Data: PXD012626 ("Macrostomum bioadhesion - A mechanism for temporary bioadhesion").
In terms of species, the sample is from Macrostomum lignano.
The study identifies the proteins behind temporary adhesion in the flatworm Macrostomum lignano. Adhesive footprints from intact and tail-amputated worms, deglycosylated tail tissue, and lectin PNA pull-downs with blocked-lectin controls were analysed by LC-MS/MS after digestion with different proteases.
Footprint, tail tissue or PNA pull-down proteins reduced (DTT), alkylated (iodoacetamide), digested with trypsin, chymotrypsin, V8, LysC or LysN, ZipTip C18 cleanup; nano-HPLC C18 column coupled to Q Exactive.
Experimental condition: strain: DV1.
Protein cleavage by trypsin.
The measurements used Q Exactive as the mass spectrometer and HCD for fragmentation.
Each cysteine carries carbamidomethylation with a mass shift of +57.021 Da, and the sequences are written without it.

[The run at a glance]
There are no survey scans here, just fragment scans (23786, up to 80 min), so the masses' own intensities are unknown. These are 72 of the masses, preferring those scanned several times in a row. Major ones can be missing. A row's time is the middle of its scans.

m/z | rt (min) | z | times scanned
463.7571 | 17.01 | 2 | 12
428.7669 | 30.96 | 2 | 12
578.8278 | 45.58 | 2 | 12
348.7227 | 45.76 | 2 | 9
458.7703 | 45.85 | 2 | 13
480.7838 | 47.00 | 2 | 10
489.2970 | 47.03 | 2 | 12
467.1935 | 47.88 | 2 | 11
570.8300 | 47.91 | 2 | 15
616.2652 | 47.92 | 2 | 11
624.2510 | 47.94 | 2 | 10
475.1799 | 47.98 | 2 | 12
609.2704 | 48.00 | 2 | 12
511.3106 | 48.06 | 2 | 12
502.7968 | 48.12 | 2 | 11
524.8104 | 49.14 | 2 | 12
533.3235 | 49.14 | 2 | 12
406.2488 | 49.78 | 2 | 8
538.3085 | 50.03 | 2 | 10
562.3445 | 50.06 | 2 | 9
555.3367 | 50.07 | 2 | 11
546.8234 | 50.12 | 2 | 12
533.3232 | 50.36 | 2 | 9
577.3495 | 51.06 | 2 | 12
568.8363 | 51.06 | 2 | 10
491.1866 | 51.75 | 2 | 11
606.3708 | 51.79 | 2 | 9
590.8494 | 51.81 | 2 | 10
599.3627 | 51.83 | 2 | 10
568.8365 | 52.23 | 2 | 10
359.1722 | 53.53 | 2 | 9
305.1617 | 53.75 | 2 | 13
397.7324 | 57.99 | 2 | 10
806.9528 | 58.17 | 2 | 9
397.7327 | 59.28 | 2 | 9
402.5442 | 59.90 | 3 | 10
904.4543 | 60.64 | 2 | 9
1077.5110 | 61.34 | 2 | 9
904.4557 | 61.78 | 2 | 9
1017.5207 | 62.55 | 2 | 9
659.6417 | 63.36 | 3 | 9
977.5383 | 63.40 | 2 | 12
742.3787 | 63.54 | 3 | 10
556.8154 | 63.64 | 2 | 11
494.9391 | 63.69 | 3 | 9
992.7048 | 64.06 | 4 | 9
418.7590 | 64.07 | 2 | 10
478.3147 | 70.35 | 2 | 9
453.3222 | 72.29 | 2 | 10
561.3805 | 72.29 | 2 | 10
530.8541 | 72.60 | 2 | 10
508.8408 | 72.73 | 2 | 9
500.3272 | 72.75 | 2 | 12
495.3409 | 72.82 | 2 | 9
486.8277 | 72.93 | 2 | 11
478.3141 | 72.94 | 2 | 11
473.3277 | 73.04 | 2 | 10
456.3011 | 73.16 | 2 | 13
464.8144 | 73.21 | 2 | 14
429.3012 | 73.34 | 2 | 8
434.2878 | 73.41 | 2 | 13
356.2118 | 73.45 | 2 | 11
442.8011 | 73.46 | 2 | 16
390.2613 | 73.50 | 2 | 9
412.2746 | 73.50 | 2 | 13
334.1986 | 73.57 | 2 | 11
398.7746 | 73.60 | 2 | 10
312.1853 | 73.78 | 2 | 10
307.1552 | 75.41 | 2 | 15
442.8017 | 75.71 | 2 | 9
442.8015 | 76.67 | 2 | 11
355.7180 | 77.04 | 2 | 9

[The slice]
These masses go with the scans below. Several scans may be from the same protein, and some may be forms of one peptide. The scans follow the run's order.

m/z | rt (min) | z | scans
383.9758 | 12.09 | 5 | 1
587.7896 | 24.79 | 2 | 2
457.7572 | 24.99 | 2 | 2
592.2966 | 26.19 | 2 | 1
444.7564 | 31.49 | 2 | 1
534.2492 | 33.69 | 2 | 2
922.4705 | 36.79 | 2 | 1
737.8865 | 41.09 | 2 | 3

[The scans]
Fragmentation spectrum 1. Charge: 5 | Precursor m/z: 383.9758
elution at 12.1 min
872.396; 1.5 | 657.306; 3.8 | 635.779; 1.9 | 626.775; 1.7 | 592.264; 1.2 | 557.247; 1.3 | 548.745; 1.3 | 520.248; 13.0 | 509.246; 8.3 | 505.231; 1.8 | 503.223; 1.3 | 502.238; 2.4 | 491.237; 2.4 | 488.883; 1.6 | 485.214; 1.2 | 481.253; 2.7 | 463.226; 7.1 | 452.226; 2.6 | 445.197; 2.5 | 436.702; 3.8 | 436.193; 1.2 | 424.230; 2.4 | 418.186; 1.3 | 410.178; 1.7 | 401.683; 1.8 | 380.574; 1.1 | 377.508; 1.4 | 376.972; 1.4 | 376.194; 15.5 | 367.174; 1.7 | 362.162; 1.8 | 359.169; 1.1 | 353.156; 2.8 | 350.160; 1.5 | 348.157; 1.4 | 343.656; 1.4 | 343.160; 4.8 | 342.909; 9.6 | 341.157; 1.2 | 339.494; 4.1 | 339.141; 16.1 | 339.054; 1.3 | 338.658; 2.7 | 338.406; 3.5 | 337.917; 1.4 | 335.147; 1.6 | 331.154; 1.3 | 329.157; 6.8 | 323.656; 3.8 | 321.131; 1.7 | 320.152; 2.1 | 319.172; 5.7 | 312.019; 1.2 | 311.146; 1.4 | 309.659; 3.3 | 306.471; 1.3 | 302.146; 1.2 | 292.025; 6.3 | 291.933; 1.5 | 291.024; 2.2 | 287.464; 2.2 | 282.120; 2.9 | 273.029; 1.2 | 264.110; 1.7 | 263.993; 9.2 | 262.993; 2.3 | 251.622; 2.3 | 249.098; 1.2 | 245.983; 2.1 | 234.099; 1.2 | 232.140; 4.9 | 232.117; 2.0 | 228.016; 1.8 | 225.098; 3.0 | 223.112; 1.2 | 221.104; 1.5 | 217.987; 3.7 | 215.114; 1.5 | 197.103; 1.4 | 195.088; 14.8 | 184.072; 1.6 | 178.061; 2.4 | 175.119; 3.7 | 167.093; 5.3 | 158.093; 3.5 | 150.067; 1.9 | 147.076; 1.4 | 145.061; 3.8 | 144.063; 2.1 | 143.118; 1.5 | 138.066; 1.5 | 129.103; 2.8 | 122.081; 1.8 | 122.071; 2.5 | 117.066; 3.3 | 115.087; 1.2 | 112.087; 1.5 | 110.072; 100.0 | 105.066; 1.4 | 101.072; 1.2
Assignment: HGSGLGHSSSHSQHGSGSGR 75%; alternatively other 25%
Fragment ions: 101.072 -> imm. Q, 110.072 -> imm. H, 112.087 -> imm. R-NH3, 117.066 -> internal-GS-CO, 145.061 -> internal-GS, 158.093 -> y1-NH3, 167.093 -> a2, 175.119 -> y1, 195.088 -> b2, 197.103 -> internal-HS-CO, 215.114 -> y2-NH3, 223.112 -> y5-H2O²⁺, 225.098 -> internal-HS, 232.117 -> y5²⁺, 232.140 -> y2, 251.622 -> y6-H2O²⁺, 264.110 -> b3-H2O, 282.120 -> b3, 302.146 -> y3-NH3, 311.146 -> a4, 319.172 -> y3, 320.152 -> y7-H2O²⁺, 321.131 -> b4-H2O, 323.656 -> b7²⁺, 329.157 -> y7²⁺, 335.147 -> internal-HSQ-H2O, 339.141 -> b4, 353.156 -> internal-HSQ, 359.169 -> y4-NH3, 367.174 -> b8²⁺, 376.194 -> y4, 380.574 -> prec-NH3⁵⁺, 401.683 -> b9-H2O²⁺, 410.178 -> internal-SQHG, 424.230 -> a5, 436.702 -> y9²⁺, 445.197 -> b10-H2O²⁺, 452.226 -> b5, 463.226 -> y5, 481.253 -> a6, 485.214 -> b15³⁺, 488.883 -> y15³⁺, 491.237 -> b6-H2O, 502.238 -> y6-H2O, 503.223 -> y6-NH3, 505.231 -> y10²⁺, 509.246 -> b6, 520.248 -> y6, 548.745 -> y11²⁺, 557.247 -> b12-H2O²⁺, 592.264 -> y12²⁺, 626.775 -> y13-H2O²⁺, 635.779 -> y13²⁺, 657.306 -> y7, 872.396 -> y9

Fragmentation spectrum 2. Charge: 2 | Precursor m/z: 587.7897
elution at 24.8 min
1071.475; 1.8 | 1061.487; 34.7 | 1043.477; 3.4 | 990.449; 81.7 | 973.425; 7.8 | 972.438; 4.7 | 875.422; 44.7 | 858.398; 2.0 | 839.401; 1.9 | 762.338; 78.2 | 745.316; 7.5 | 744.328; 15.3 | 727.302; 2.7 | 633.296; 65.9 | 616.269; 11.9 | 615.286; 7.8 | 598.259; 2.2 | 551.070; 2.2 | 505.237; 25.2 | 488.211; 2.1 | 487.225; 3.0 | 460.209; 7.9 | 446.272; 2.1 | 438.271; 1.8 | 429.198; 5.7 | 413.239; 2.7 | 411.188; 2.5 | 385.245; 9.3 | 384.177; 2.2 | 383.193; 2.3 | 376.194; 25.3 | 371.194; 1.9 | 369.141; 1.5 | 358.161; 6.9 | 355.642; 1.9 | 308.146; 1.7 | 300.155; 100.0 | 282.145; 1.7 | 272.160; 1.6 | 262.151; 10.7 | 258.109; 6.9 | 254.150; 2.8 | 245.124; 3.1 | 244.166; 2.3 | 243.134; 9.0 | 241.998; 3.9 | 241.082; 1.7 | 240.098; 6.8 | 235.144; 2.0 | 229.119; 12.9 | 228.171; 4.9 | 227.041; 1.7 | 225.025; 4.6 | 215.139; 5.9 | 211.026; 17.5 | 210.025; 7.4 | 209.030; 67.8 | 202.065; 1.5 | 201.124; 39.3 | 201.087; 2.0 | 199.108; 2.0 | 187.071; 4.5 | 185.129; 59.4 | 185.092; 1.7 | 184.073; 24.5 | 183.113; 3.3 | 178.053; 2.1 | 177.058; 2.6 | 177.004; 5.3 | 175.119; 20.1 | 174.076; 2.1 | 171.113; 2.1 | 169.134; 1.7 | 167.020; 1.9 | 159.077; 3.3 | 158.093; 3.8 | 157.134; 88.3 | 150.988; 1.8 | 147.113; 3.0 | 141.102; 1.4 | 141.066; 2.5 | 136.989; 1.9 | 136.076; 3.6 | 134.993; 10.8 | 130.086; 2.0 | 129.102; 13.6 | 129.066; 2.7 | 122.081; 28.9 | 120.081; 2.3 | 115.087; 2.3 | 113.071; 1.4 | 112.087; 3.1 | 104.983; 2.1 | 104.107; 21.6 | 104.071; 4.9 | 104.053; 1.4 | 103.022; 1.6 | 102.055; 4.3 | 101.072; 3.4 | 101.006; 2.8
Assignment: LADLEQENSR 99%
Source protein: Paramyosin (A0A1I8I3Y4)
Fragment ions: 101.072 -> imm. Q, 102.055 -> imm. E, 112.087 -> imm. R-NH3, 157.134 -> a2, 158.093 -> y1-NH3, 159.077 -> internal-AD-CO, 175.119 -> y1, 185.129 -> b2, 187.071 -> internal-AD, 201.124 -> internal-DL-CO, 215.139 -> internal-LE-CO, 229.119 -> internal-DL, 240.098 -> internal-EQ-H2O, 243.134 -> internal-LE, 245.124 -> y2-NH3, 258.109 -> internal-EQ, 262.151 -> y2, 272.160 -> a3, 282.145 -> b3-H2O, 300.155 -> b3, 308.146 -> y5-H2O²⁺, 358.161 -> internal-DLE, 371.194 -> internal-LEQ, 376.194 -> y3, 385.245 -> a4, 413.239 -> b4, 429.198 -> internal-ADLE, 487.225 -> y4-H2O, 488.211 -> y4-NH3, 505.237 -> y4, 615.286 -> y5-H2O, 616.269 -> y5-NH3, 633.296 -> y5, 744.328 -> y6-H2O, 745.316 -> y6-NH3, 762.338 -> y6, 858.398 -> y7-NH3, 875.422 -> y7, 972.438 -> y8-H2O, 973.425 -> y8-NH3, 990.449 -> y8, 1043.477 -> y9-H2O, 1061.487 -> y9

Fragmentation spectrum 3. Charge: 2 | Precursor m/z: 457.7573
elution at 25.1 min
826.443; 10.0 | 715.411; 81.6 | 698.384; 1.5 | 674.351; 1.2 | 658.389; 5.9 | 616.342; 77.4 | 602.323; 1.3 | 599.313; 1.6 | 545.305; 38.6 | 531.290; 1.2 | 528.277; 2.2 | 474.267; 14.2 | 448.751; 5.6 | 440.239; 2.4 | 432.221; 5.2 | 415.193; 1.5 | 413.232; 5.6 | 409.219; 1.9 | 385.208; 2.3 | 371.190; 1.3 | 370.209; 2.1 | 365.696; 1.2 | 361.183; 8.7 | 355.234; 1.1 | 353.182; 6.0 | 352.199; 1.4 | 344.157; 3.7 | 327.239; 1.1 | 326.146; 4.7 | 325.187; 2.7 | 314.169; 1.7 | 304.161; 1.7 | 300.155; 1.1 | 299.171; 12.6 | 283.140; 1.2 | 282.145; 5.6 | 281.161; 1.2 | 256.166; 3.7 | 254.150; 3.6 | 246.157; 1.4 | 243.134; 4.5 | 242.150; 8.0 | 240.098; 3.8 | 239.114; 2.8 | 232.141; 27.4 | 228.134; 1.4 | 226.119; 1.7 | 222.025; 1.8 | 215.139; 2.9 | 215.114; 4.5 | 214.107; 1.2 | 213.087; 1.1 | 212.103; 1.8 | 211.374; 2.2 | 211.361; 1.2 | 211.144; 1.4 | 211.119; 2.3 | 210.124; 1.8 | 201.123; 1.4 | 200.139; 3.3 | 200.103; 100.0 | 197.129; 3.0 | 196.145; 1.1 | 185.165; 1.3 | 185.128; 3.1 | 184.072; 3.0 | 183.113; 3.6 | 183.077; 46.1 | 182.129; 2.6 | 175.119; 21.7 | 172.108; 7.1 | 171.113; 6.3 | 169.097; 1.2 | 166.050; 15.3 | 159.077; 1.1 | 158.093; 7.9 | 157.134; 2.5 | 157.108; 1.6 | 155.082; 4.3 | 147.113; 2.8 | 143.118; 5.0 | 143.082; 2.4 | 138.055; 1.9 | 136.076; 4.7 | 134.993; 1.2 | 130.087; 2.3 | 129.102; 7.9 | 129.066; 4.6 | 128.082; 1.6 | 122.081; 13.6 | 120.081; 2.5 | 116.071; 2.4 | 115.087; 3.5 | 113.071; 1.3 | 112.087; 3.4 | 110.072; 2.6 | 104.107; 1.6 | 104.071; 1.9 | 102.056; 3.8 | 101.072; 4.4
Assignment: AQVAALEGR 99%
Source protein: Paramyosin (A0A1I8I3Y4)
Fragment ions: 101.072 -> imm. Q, 102.056 -> imm. E, 112.087 -> imm. R-NH3, 115.087 -> internal-AA-CO, 143.082 -> internal-AA, 143.118 -> internal-VA-CO, 157.108 -> y1-H2O, 157.134 -> internal-AL-CO, 158.093 -> y1-NH3, 171.113 -> internal-VA, 172.108 -> a2, 175.119 -> y1, 183.077 -> b2-NH3, 185.128 -> internal-AL, 200.103 -> b2, 200.139 -> internal-QV-CO, 215.114 -> y2-NH3, 215.139 -> internal-LE-CO, 228.134 -> internal-QV, 232.141 -> y2, 242.150 -> internal-VAA, 243.134 -> internal-LE, 256.166 -> internal-AAL, 281.161 -> b3-H2O, 282.145 -> b3-NH3, 299.171 -> b3, 300.155 -> internal-LEG, 314.169 -> internal-ALE, 344.157 -> y3-NH3, 352.199 -> b4-H2O, 353.182 -> b4-NH3, 355.234 -> internal-VAAL, 361.183 -> y3, 370.209 -> b4, 371.190 -> internal-ALEG, 385.208 -> internal-AALE, 413.232 -> y8-H2O²⁺, 448.751 -> prec-H2O²⁺, 474.267 -> y4, 528.277 -> y5-NH3, 545.305 -> y5, 599.313 -> y6-NH3, 616.342 -> y6, 698.384 -> y7-NH3, 715.411 -> y7, 826.443 -> y8-NH3

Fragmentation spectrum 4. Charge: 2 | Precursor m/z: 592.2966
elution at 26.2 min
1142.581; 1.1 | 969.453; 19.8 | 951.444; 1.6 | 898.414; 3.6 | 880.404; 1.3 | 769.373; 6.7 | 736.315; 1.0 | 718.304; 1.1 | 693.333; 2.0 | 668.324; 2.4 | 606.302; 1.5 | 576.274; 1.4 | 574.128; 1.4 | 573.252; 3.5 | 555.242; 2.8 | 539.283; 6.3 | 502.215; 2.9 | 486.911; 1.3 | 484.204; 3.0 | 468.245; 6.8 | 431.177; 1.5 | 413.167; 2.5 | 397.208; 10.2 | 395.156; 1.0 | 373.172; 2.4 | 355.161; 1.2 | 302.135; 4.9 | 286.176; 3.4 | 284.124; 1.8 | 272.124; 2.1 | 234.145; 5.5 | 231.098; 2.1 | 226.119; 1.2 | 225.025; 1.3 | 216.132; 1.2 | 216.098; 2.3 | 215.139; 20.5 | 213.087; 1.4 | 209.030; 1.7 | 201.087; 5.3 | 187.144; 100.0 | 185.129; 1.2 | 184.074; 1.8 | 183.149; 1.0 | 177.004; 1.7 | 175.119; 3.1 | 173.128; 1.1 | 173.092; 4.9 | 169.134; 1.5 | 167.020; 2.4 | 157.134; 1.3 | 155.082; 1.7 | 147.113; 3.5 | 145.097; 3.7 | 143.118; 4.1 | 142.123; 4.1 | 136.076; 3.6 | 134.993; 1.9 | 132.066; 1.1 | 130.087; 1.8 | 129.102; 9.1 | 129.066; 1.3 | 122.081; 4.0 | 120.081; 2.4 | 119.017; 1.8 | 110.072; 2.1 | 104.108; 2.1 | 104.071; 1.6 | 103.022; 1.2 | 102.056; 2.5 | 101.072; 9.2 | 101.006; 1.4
Assignment: TIAETEAAYSK 99%
Source protein: Sjoegren syndrome nuclear autoantigen 1 (BOX15_Mlig018067g3, A0A267GYY4)
Fragment ions: 102.056 -> imm. E, 129.102 -> y1-H2O, 130.087 -> y1-NH3, 136.076 -> imm. Y, 147.113 -> y1, 157.134 -> internal-IA-CO, 173.092 -> internal-AE-CO, 185.129 -> internal-IA, 187.144 -> a2, 201.087 -> internal-AE, 213.087 -> internal-ET-H2O, 215.139 -> b2, 216.132 -> y2-H2O, 231.098 -> internal-ET, 234.145 -> y2, 272.124 -> internal-EAA, 284.124 -> internal-AET-H2O, 286.176 -> b3, 302.135 -> internal-AET, 373.172 -> internal-TEAA, 397.208 -> y3, 431.177 -> internal-AETE, 468.245 -> y4, 539.283 -> y5, 668.324 -> y6, 769.373 -> y7, 880.404 -> y8-H2O, 898.414 -> y8, 951.444 -> y9-H2O, 969.453 -> y9

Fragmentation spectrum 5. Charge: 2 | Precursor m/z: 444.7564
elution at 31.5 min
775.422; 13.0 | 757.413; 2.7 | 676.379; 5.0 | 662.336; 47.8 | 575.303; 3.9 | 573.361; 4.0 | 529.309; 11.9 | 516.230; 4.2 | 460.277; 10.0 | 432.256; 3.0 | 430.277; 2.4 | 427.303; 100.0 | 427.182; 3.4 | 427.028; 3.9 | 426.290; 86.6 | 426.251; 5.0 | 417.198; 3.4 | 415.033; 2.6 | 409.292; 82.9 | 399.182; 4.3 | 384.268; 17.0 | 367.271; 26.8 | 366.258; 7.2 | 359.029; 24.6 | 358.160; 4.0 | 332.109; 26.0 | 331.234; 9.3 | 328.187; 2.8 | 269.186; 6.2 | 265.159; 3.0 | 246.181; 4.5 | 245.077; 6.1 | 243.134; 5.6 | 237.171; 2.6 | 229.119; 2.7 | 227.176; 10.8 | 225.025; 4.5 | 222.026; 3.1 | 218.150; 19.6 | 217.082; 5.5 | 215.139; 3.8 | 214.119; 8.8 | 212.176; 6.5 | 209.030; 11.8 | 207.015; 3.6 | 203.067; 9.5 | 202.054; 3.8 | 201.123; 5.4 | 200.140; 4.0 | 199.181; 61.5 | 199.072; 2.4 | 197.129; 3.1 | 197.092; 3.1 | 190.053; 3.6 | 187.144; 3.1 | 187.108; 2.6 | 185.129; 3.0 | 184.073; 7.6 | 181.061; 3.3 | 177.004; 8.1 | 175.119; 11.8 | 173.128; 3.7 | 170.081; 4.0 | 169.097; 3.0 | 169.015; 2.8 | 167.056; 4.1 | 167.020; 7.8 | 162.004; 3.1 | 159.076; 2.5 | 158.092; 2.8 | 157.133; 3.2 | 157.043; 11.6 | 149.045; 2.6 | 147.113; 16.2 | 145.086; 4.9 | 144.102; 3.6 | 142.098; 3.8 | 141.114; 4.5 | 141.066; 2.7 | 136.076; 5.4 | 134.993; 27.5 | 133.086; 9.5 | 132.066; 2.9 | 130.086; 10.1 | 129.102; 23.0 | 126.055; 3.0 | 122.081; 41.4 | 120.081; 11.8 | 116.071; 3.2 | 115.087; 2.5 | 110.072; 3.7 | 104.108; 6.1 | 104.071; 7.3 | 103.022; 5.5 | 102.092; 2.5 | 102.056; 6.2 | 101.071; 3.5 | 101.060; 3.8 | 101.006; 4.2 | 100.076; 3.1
Assignment: LLSDELAK 98%
Source protein: Sjoegren syndrome nuclear autoantigen 1 (BOX15_Mlig018067g3, A0A267GYY4)
Fragment ions: 102.056 -> imm. E, 129.102 -> y1-H2O, 130.086 -> y1-NH3, 147.113 -> y1, 199.181 -> a2, 200.140 -> y2-H2O, 201.123 -> y2-NH3, 218.150 -> y2, 227.176 -> b2, 331.234 -> y3, 332.109 -> internal-SDE, 358.160 -> internal-DEL, 460.277 -> y4, 575.303 -> y5, 662.336 -> y6, 757.413 -> y7-H2O, 775.422 -> y7

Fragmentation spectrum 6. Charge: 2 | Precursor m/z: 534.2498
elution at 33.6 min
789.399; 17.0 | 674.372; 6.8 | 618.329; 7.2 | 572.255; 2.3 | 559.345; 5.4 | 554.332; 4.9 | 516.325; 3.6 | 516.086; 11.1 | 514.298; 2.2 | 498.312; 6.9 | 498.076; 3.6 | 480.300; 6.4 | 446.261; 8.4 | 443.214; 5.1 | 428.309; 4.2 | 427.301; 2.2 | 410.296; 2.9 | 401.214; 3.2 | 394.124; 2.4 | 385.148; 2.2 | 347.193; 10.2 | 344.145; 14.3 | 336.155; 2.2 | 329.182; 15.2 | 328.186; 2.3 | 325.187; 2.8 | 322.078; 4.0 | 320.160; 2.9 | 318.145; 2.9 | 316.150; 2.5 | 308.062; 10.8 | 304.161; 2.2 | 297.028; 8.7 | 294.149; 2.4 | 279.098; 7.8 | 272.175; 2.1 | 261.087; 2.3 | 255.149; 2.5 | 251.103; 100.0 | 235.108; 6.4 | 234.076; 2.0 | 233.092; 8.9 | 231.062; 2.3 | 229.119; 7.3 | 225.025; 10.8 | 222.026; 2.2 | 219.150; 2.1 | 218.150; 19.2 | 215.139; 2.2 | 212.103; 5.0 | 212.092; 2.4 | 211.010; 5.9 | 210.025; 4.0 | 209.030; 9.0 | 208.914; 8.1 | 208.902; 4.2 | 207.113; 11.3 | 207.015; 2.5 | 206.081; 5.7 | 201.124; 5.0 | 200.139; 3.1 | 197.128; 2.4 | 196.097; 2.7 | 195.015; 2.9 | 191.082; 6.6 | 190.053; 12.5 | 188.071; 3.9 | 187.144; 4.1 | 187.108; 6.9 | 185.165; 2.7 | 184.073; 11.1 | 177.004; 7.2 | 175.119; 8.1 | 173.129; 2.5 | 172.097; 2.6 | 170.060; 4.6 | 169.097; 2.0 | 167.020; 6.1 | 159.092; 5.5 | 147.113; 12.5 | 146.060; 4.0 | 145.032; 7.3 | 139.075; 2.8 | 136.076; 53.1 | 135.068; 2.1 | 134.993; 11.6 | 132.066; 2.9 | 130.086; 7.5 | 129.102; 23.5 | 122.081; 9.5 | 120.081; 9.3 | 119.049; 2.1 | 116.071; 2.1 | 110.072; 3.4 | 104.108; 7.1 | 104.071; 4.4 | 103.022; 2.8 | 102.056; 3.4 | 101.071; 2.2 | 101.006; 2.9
Assignment: DYDDLVEAK 99%
Source protein: Paramyosin (A0A1I8I3Y4)
Fragment ions: 102.056 -> imm. E, 129.102 -> y1-H2O, 130.086 -> y1-NH3, 136.076 -> imm. Y, 147.113 -> y1, 200.139 -> y2-H2O, 201.124 -> y2-NH3, 218.150 -> y2, 251.103 -> a2, 261.087 -> b2-H2O, 279.098 -> b2, 328.186 -> internal-DLV, 329.182 -> y3-H2O, 344.145 -> internal-DDL, 347.193 -> y3, 394.124 -> b3, 443.214 -> internal-DDLV, 446.261 -> y4, 559.345 -> y5, 674.372 -> y6, 789.399 -> y7

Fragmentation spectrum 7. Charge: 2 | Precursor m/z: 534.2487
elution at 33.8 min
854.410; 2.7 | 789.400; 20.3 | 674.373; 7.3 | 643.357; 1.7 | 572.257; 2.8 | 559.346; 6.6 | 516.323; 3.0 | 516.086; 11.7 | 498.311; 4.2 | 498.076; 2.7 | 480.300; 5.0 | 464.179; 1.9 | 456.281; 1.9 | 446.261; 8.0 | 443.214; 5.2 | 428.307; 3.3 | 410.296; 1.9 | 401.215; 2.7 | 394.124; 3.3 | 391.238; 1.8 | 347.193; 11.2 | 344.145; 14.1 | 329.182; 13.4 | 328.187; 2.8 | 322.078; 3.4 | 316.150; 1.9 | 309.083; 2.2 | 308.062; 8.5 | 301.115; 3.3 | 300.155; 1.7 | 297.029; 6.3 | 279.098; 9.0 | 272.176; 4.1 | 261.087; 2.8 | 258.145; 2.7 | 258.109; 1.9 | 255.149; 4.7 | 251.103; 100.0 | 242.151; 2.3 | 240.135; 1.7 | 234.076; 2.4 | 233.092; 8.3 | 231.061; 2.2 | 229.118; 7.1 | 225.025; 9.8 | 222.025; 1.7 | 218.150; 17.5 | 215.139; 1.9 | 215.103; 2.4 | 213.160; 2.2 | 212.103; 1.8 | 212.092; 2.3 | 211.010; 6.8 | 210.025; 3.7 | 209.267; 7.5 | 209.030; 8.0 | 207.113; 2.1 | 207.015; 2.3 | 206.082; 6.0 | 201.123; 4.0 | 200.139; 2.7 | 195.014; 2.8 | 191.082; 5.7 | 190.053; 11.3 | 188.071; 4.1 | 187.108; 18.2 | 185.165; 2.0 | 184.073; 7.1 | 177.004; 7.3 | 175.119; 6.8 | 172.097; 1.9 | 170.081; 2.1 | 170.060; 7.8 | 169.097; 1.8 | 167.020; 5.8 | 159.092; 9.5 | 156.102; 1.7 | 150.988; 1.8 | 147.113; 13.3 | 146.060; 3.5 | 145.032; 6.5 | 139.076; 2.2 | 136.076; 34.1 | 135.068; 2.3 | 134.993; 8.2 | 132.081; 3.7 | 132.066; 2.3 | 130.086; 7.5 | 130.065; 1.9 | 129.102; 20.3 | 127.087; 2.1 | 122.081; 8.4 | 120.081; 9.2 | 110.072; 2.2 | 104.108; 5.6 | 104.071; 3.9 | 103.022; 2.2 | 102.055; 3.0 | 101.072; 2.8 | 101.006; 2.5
The same precursor as scan 6 and at about the same time. The peaks in common include scan 6's b3, y1, y2, y3, y4, y5, y6 and y7.
Assignment: DYDDLVEAK 99%
Source protein: Paramyosin (A0A1I8I3Y4)
Fragment ions: 102.055 -> imm. E, 129.102 -> y1-H2O, 130.086 -> y1-NH3, 136.076 -> imm. Y, 147.113 -> y1, 185.165 -> internal-LV-CO, 200.139 -> y2-H2O, 201.123 -> y2-NH3, 213.160 -> internal-LV, 218.150 -> y2, 229.118 -> internal-DL, 231.061 -> internal-DD, 251.103 -> a2, 261.087 -> b2-H2O, 279.098 -> b2, 300.155 -> internal-VEA, 328.187 -> internal-DLV, 329.182 -> y3-H2O, 344.145 -> internal-DDL, 347.193 -> y3, 394.124 -> b3, 443.214 -> internal-DDLV, 446.261 -> y4, 559.346 -> y5, 674.373 -> y6, 789.400 -> y7

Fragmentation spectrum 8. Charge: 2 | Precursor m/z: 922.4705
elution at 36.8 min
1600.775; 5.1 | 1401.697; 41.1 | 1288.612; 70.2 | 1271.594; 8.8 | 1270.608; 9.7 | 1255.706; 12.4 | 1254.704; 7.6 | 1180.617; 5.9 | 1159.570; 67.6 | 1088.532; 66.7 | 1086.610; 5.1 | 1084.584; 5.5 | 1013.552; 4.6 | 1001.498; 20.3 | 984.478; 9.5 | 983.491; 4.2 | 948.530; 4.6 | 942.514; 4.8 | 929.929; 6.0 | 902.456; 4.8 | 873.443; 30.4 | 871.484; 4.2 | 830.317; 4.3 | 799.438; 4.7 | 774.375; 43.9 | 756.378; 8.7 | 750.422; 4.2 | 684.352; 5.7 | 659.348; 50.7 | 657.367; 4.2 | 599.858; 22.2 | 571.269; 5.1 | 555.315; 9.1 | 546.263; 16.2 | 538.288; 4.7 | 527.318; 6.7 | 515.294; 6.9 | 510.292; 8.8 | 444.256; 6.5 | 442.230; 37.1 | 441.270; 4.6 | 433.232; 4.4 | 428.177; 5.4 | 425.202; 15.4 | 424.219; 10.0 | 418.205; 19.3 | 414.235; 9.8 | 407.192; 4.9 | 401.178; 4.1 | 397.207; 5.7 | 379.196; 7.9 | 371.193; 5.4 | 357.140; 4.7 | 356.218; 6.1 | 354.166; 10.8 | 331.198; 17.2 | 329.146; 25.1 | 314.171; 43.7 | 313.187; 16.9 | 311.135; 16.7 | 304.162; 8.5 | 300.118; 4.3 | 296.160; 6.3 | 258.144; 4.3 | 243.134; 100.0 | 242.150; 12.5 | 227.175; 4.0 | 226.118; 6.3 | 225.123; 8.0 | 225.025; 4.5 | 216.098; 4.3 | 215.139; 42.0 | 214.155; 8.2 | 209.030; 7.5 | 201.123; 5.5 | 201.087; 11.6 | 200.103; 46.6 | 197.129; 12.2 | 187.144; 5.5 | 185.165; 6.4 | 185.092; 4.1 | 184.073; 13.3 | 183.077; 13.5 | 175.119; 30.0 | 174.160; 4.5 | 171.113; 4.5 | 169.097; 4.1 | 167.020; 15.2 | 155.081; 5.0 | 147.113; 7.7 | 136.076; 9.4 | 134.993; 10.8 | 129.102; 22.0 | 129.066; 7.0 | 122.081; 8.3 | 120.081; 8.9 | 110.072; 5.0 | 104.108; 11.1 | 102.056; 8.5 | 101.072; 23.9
Assignment: LEAQLEASQVDLQNER picked at isotope +1 99%
Source protein: Paramyosin (A0A1I8I3Y4)
Fragment ions: 101.072 -> imm. Q, 102.056 -> imm. E, 175.119 -> y1, 183.077 -> internal-EA-H2O, 200.103 -> internal-AQ, 201.087 -> internal-EA, 214.155 -> internal-QL-CO, 215.139 -> a2, 216.098 -> internal-SQ, 225.123 -> b2-H2O, 242.150 -> internal-QL, 243.134 -> b2, 296.160 -> b3-H2O, 304.162 -> y2, 311.135 -> internal-EAQ-H2O, 313.187 -> internal-AQL, 314.171 -> b3, 329.146 -> internal-EAQ, 371.193 -> internal-QLE, 401.178 -> y3-NH3, 414.235 -> a4, 418.205 -> y3, 424.219 -> b4-H2O, 425.202 -> b4-NH3, 442.230 -> b4, 527.318 -> a5, 538.288 -> b5-NH3, 546.263 -> y4, 555.315 -> b5, 659.348 -> y5, 684.352 -> b6, 774.375 -> y6, 873.443 -> y7, 983.491 -> y8-H2O, 984.478 -> y8-NH3, 1001.498 -> y8, 1088.532 -> y9, 1159.570 -> y10, 1270.608 -> y11-H2O, 1271.594 -> y11-NH3, 1288.612 -> y11, 1401.697 -> y12

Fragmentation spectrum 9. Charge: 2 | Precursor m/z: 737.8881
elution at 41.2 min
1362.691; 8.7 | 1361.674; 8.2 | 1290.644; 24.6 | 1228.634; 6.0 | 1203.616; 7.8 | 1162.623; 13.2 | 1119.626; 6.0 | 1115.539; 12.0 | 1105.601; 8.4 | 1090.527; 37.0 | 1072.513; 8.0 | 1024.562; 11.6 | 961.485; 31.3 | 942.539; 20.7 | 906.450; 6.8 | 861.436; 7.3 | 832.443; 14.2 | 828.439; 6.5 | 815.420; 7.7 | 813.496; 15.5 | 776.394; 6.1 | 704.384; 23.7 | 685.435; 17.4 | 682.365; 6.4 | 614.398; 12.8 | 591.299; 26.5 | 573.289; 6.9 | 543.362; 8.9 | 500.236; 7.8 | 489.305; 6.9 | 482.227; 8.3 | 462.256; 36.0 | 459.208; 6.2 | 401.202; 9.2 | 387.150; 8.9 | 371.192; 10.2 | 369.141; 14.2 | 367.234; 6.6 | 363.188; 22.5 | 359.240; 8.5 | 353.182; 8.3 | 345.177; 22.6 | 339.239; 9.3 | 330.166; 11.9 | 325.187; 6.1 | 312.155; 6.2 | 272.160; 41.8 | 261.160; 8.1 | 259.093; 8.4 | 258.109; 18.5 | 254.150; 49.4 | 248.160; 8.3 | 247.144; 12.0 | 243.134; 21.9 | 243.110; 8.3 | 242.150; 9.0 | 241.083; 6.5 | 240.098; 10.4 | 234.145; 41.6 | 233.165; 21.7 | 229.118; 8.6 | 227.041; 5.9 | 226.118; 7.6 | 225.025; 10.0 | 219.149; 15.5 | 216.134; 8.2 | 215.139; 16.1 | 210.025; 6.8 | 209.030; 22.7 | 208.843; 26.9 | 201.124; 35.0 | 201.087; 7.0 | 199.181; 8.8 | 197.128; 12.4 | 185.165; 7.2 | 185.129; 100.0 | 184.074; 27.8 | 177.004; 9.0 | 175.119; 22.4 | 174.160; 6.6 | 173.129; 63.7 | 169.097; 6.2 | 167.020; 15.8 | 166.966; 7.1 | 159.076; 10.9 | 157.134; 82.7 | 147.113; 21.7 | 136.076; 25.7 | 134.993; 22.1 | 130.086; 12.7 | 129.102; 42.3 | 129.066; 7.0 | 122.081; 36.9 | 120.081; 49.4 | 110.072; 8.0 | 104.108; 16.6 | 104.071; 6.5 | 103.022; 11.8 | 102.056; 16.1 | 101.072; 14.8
Assignment: IASLEEQLEVESK 99%
Source protein: Paramyosin (A0A1I8I3Y4)
Fragment ions: 101.072 -> imm. Q, 102.056 -> imm. E, 129.102 -> y1-H2O, 130.086 -> y1-NH3, 147.113 -> y1, 157.134 -> a2, 185.129 -> b2, 216.134 -> y2-H2O, 234.145 -> y2, 254.150 -> b3-H2O, 272.160 -> b3, 312.155 -> internal-SLE-H2O, 330.166 -> internal-SLE, 345.177 -> y3-H2O, 353.182 -> internal-EQL-H2O, 363.188 -> y3, 367.234 -> b4-H2O, 369.141 -> internal-EEQ-H2O, 371.192 -> internal-EQL, 387.150 -> internal-EEQ, 401.202 -> internal-ASLE, 459.208 -> internal-SLEE, 462.256 -> y4, 500.236 -> internal-LEEQ, 573.289 -> y5-H2O, 591.299 -> y5, 704.384 -> y6, 815.420 -> y7-NH3, 832.443 -> y7, 961.485 -> y8, 1072.513 -> y9-H2O, 1090.527 -> y9, 1203.616 -> y10, 1290.644 -> y11, 1361.674 -> y12

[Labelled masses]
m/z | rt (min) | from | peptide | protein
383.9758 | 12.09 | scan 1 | HGSGLGHSSSHSQHGSGSGR (uncertain) | -
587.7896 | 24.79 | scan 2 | LADLEQENSR | Paramyosin (A0A1I8I3Y4)
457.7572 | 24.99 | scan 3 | AQVAALEGR | Paramyosin (A0A1I8I3Y4)
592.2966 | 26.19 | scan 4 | TIAETEAAYSK | Sjoegren syndrome nuclear autoantigen 1 (A0A267GYY4)
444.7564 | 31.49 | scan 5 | LLSDELAK | Sjoegren syndrome nuclear autoantigen 1 (A0A267GYY4)
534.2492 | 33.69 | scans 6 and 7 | DYDDLVEAK | Paramyosin (A0A1I8I3Y4)
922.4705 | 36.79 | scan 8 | LEAQLEASQVDLQNER picked at isotope +1 | Paramyosin (A0A1I8I3Y4)
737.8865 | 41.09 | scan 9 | IASLEEQLEVESK | Paramyosin (A0A1I8I3Y4)

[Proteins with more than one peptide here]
- Scans 2, 3, 6, 7, 8 and 9: 5 peptides of Paramyosin (A0A1I8I3Y4). These scans cover residues 2386-2401, 2425-2434, 2438-2459 and 2530-2538 of its 2605 residues.
- Scans 4 and 5: 2 peptides of Sjoegren syndrome nuclear autoantigen 1 (BOX15_Mlig018067g3, A0A267GYY4). These scans cover residues 49-56 and 74-84 of its 122 residues.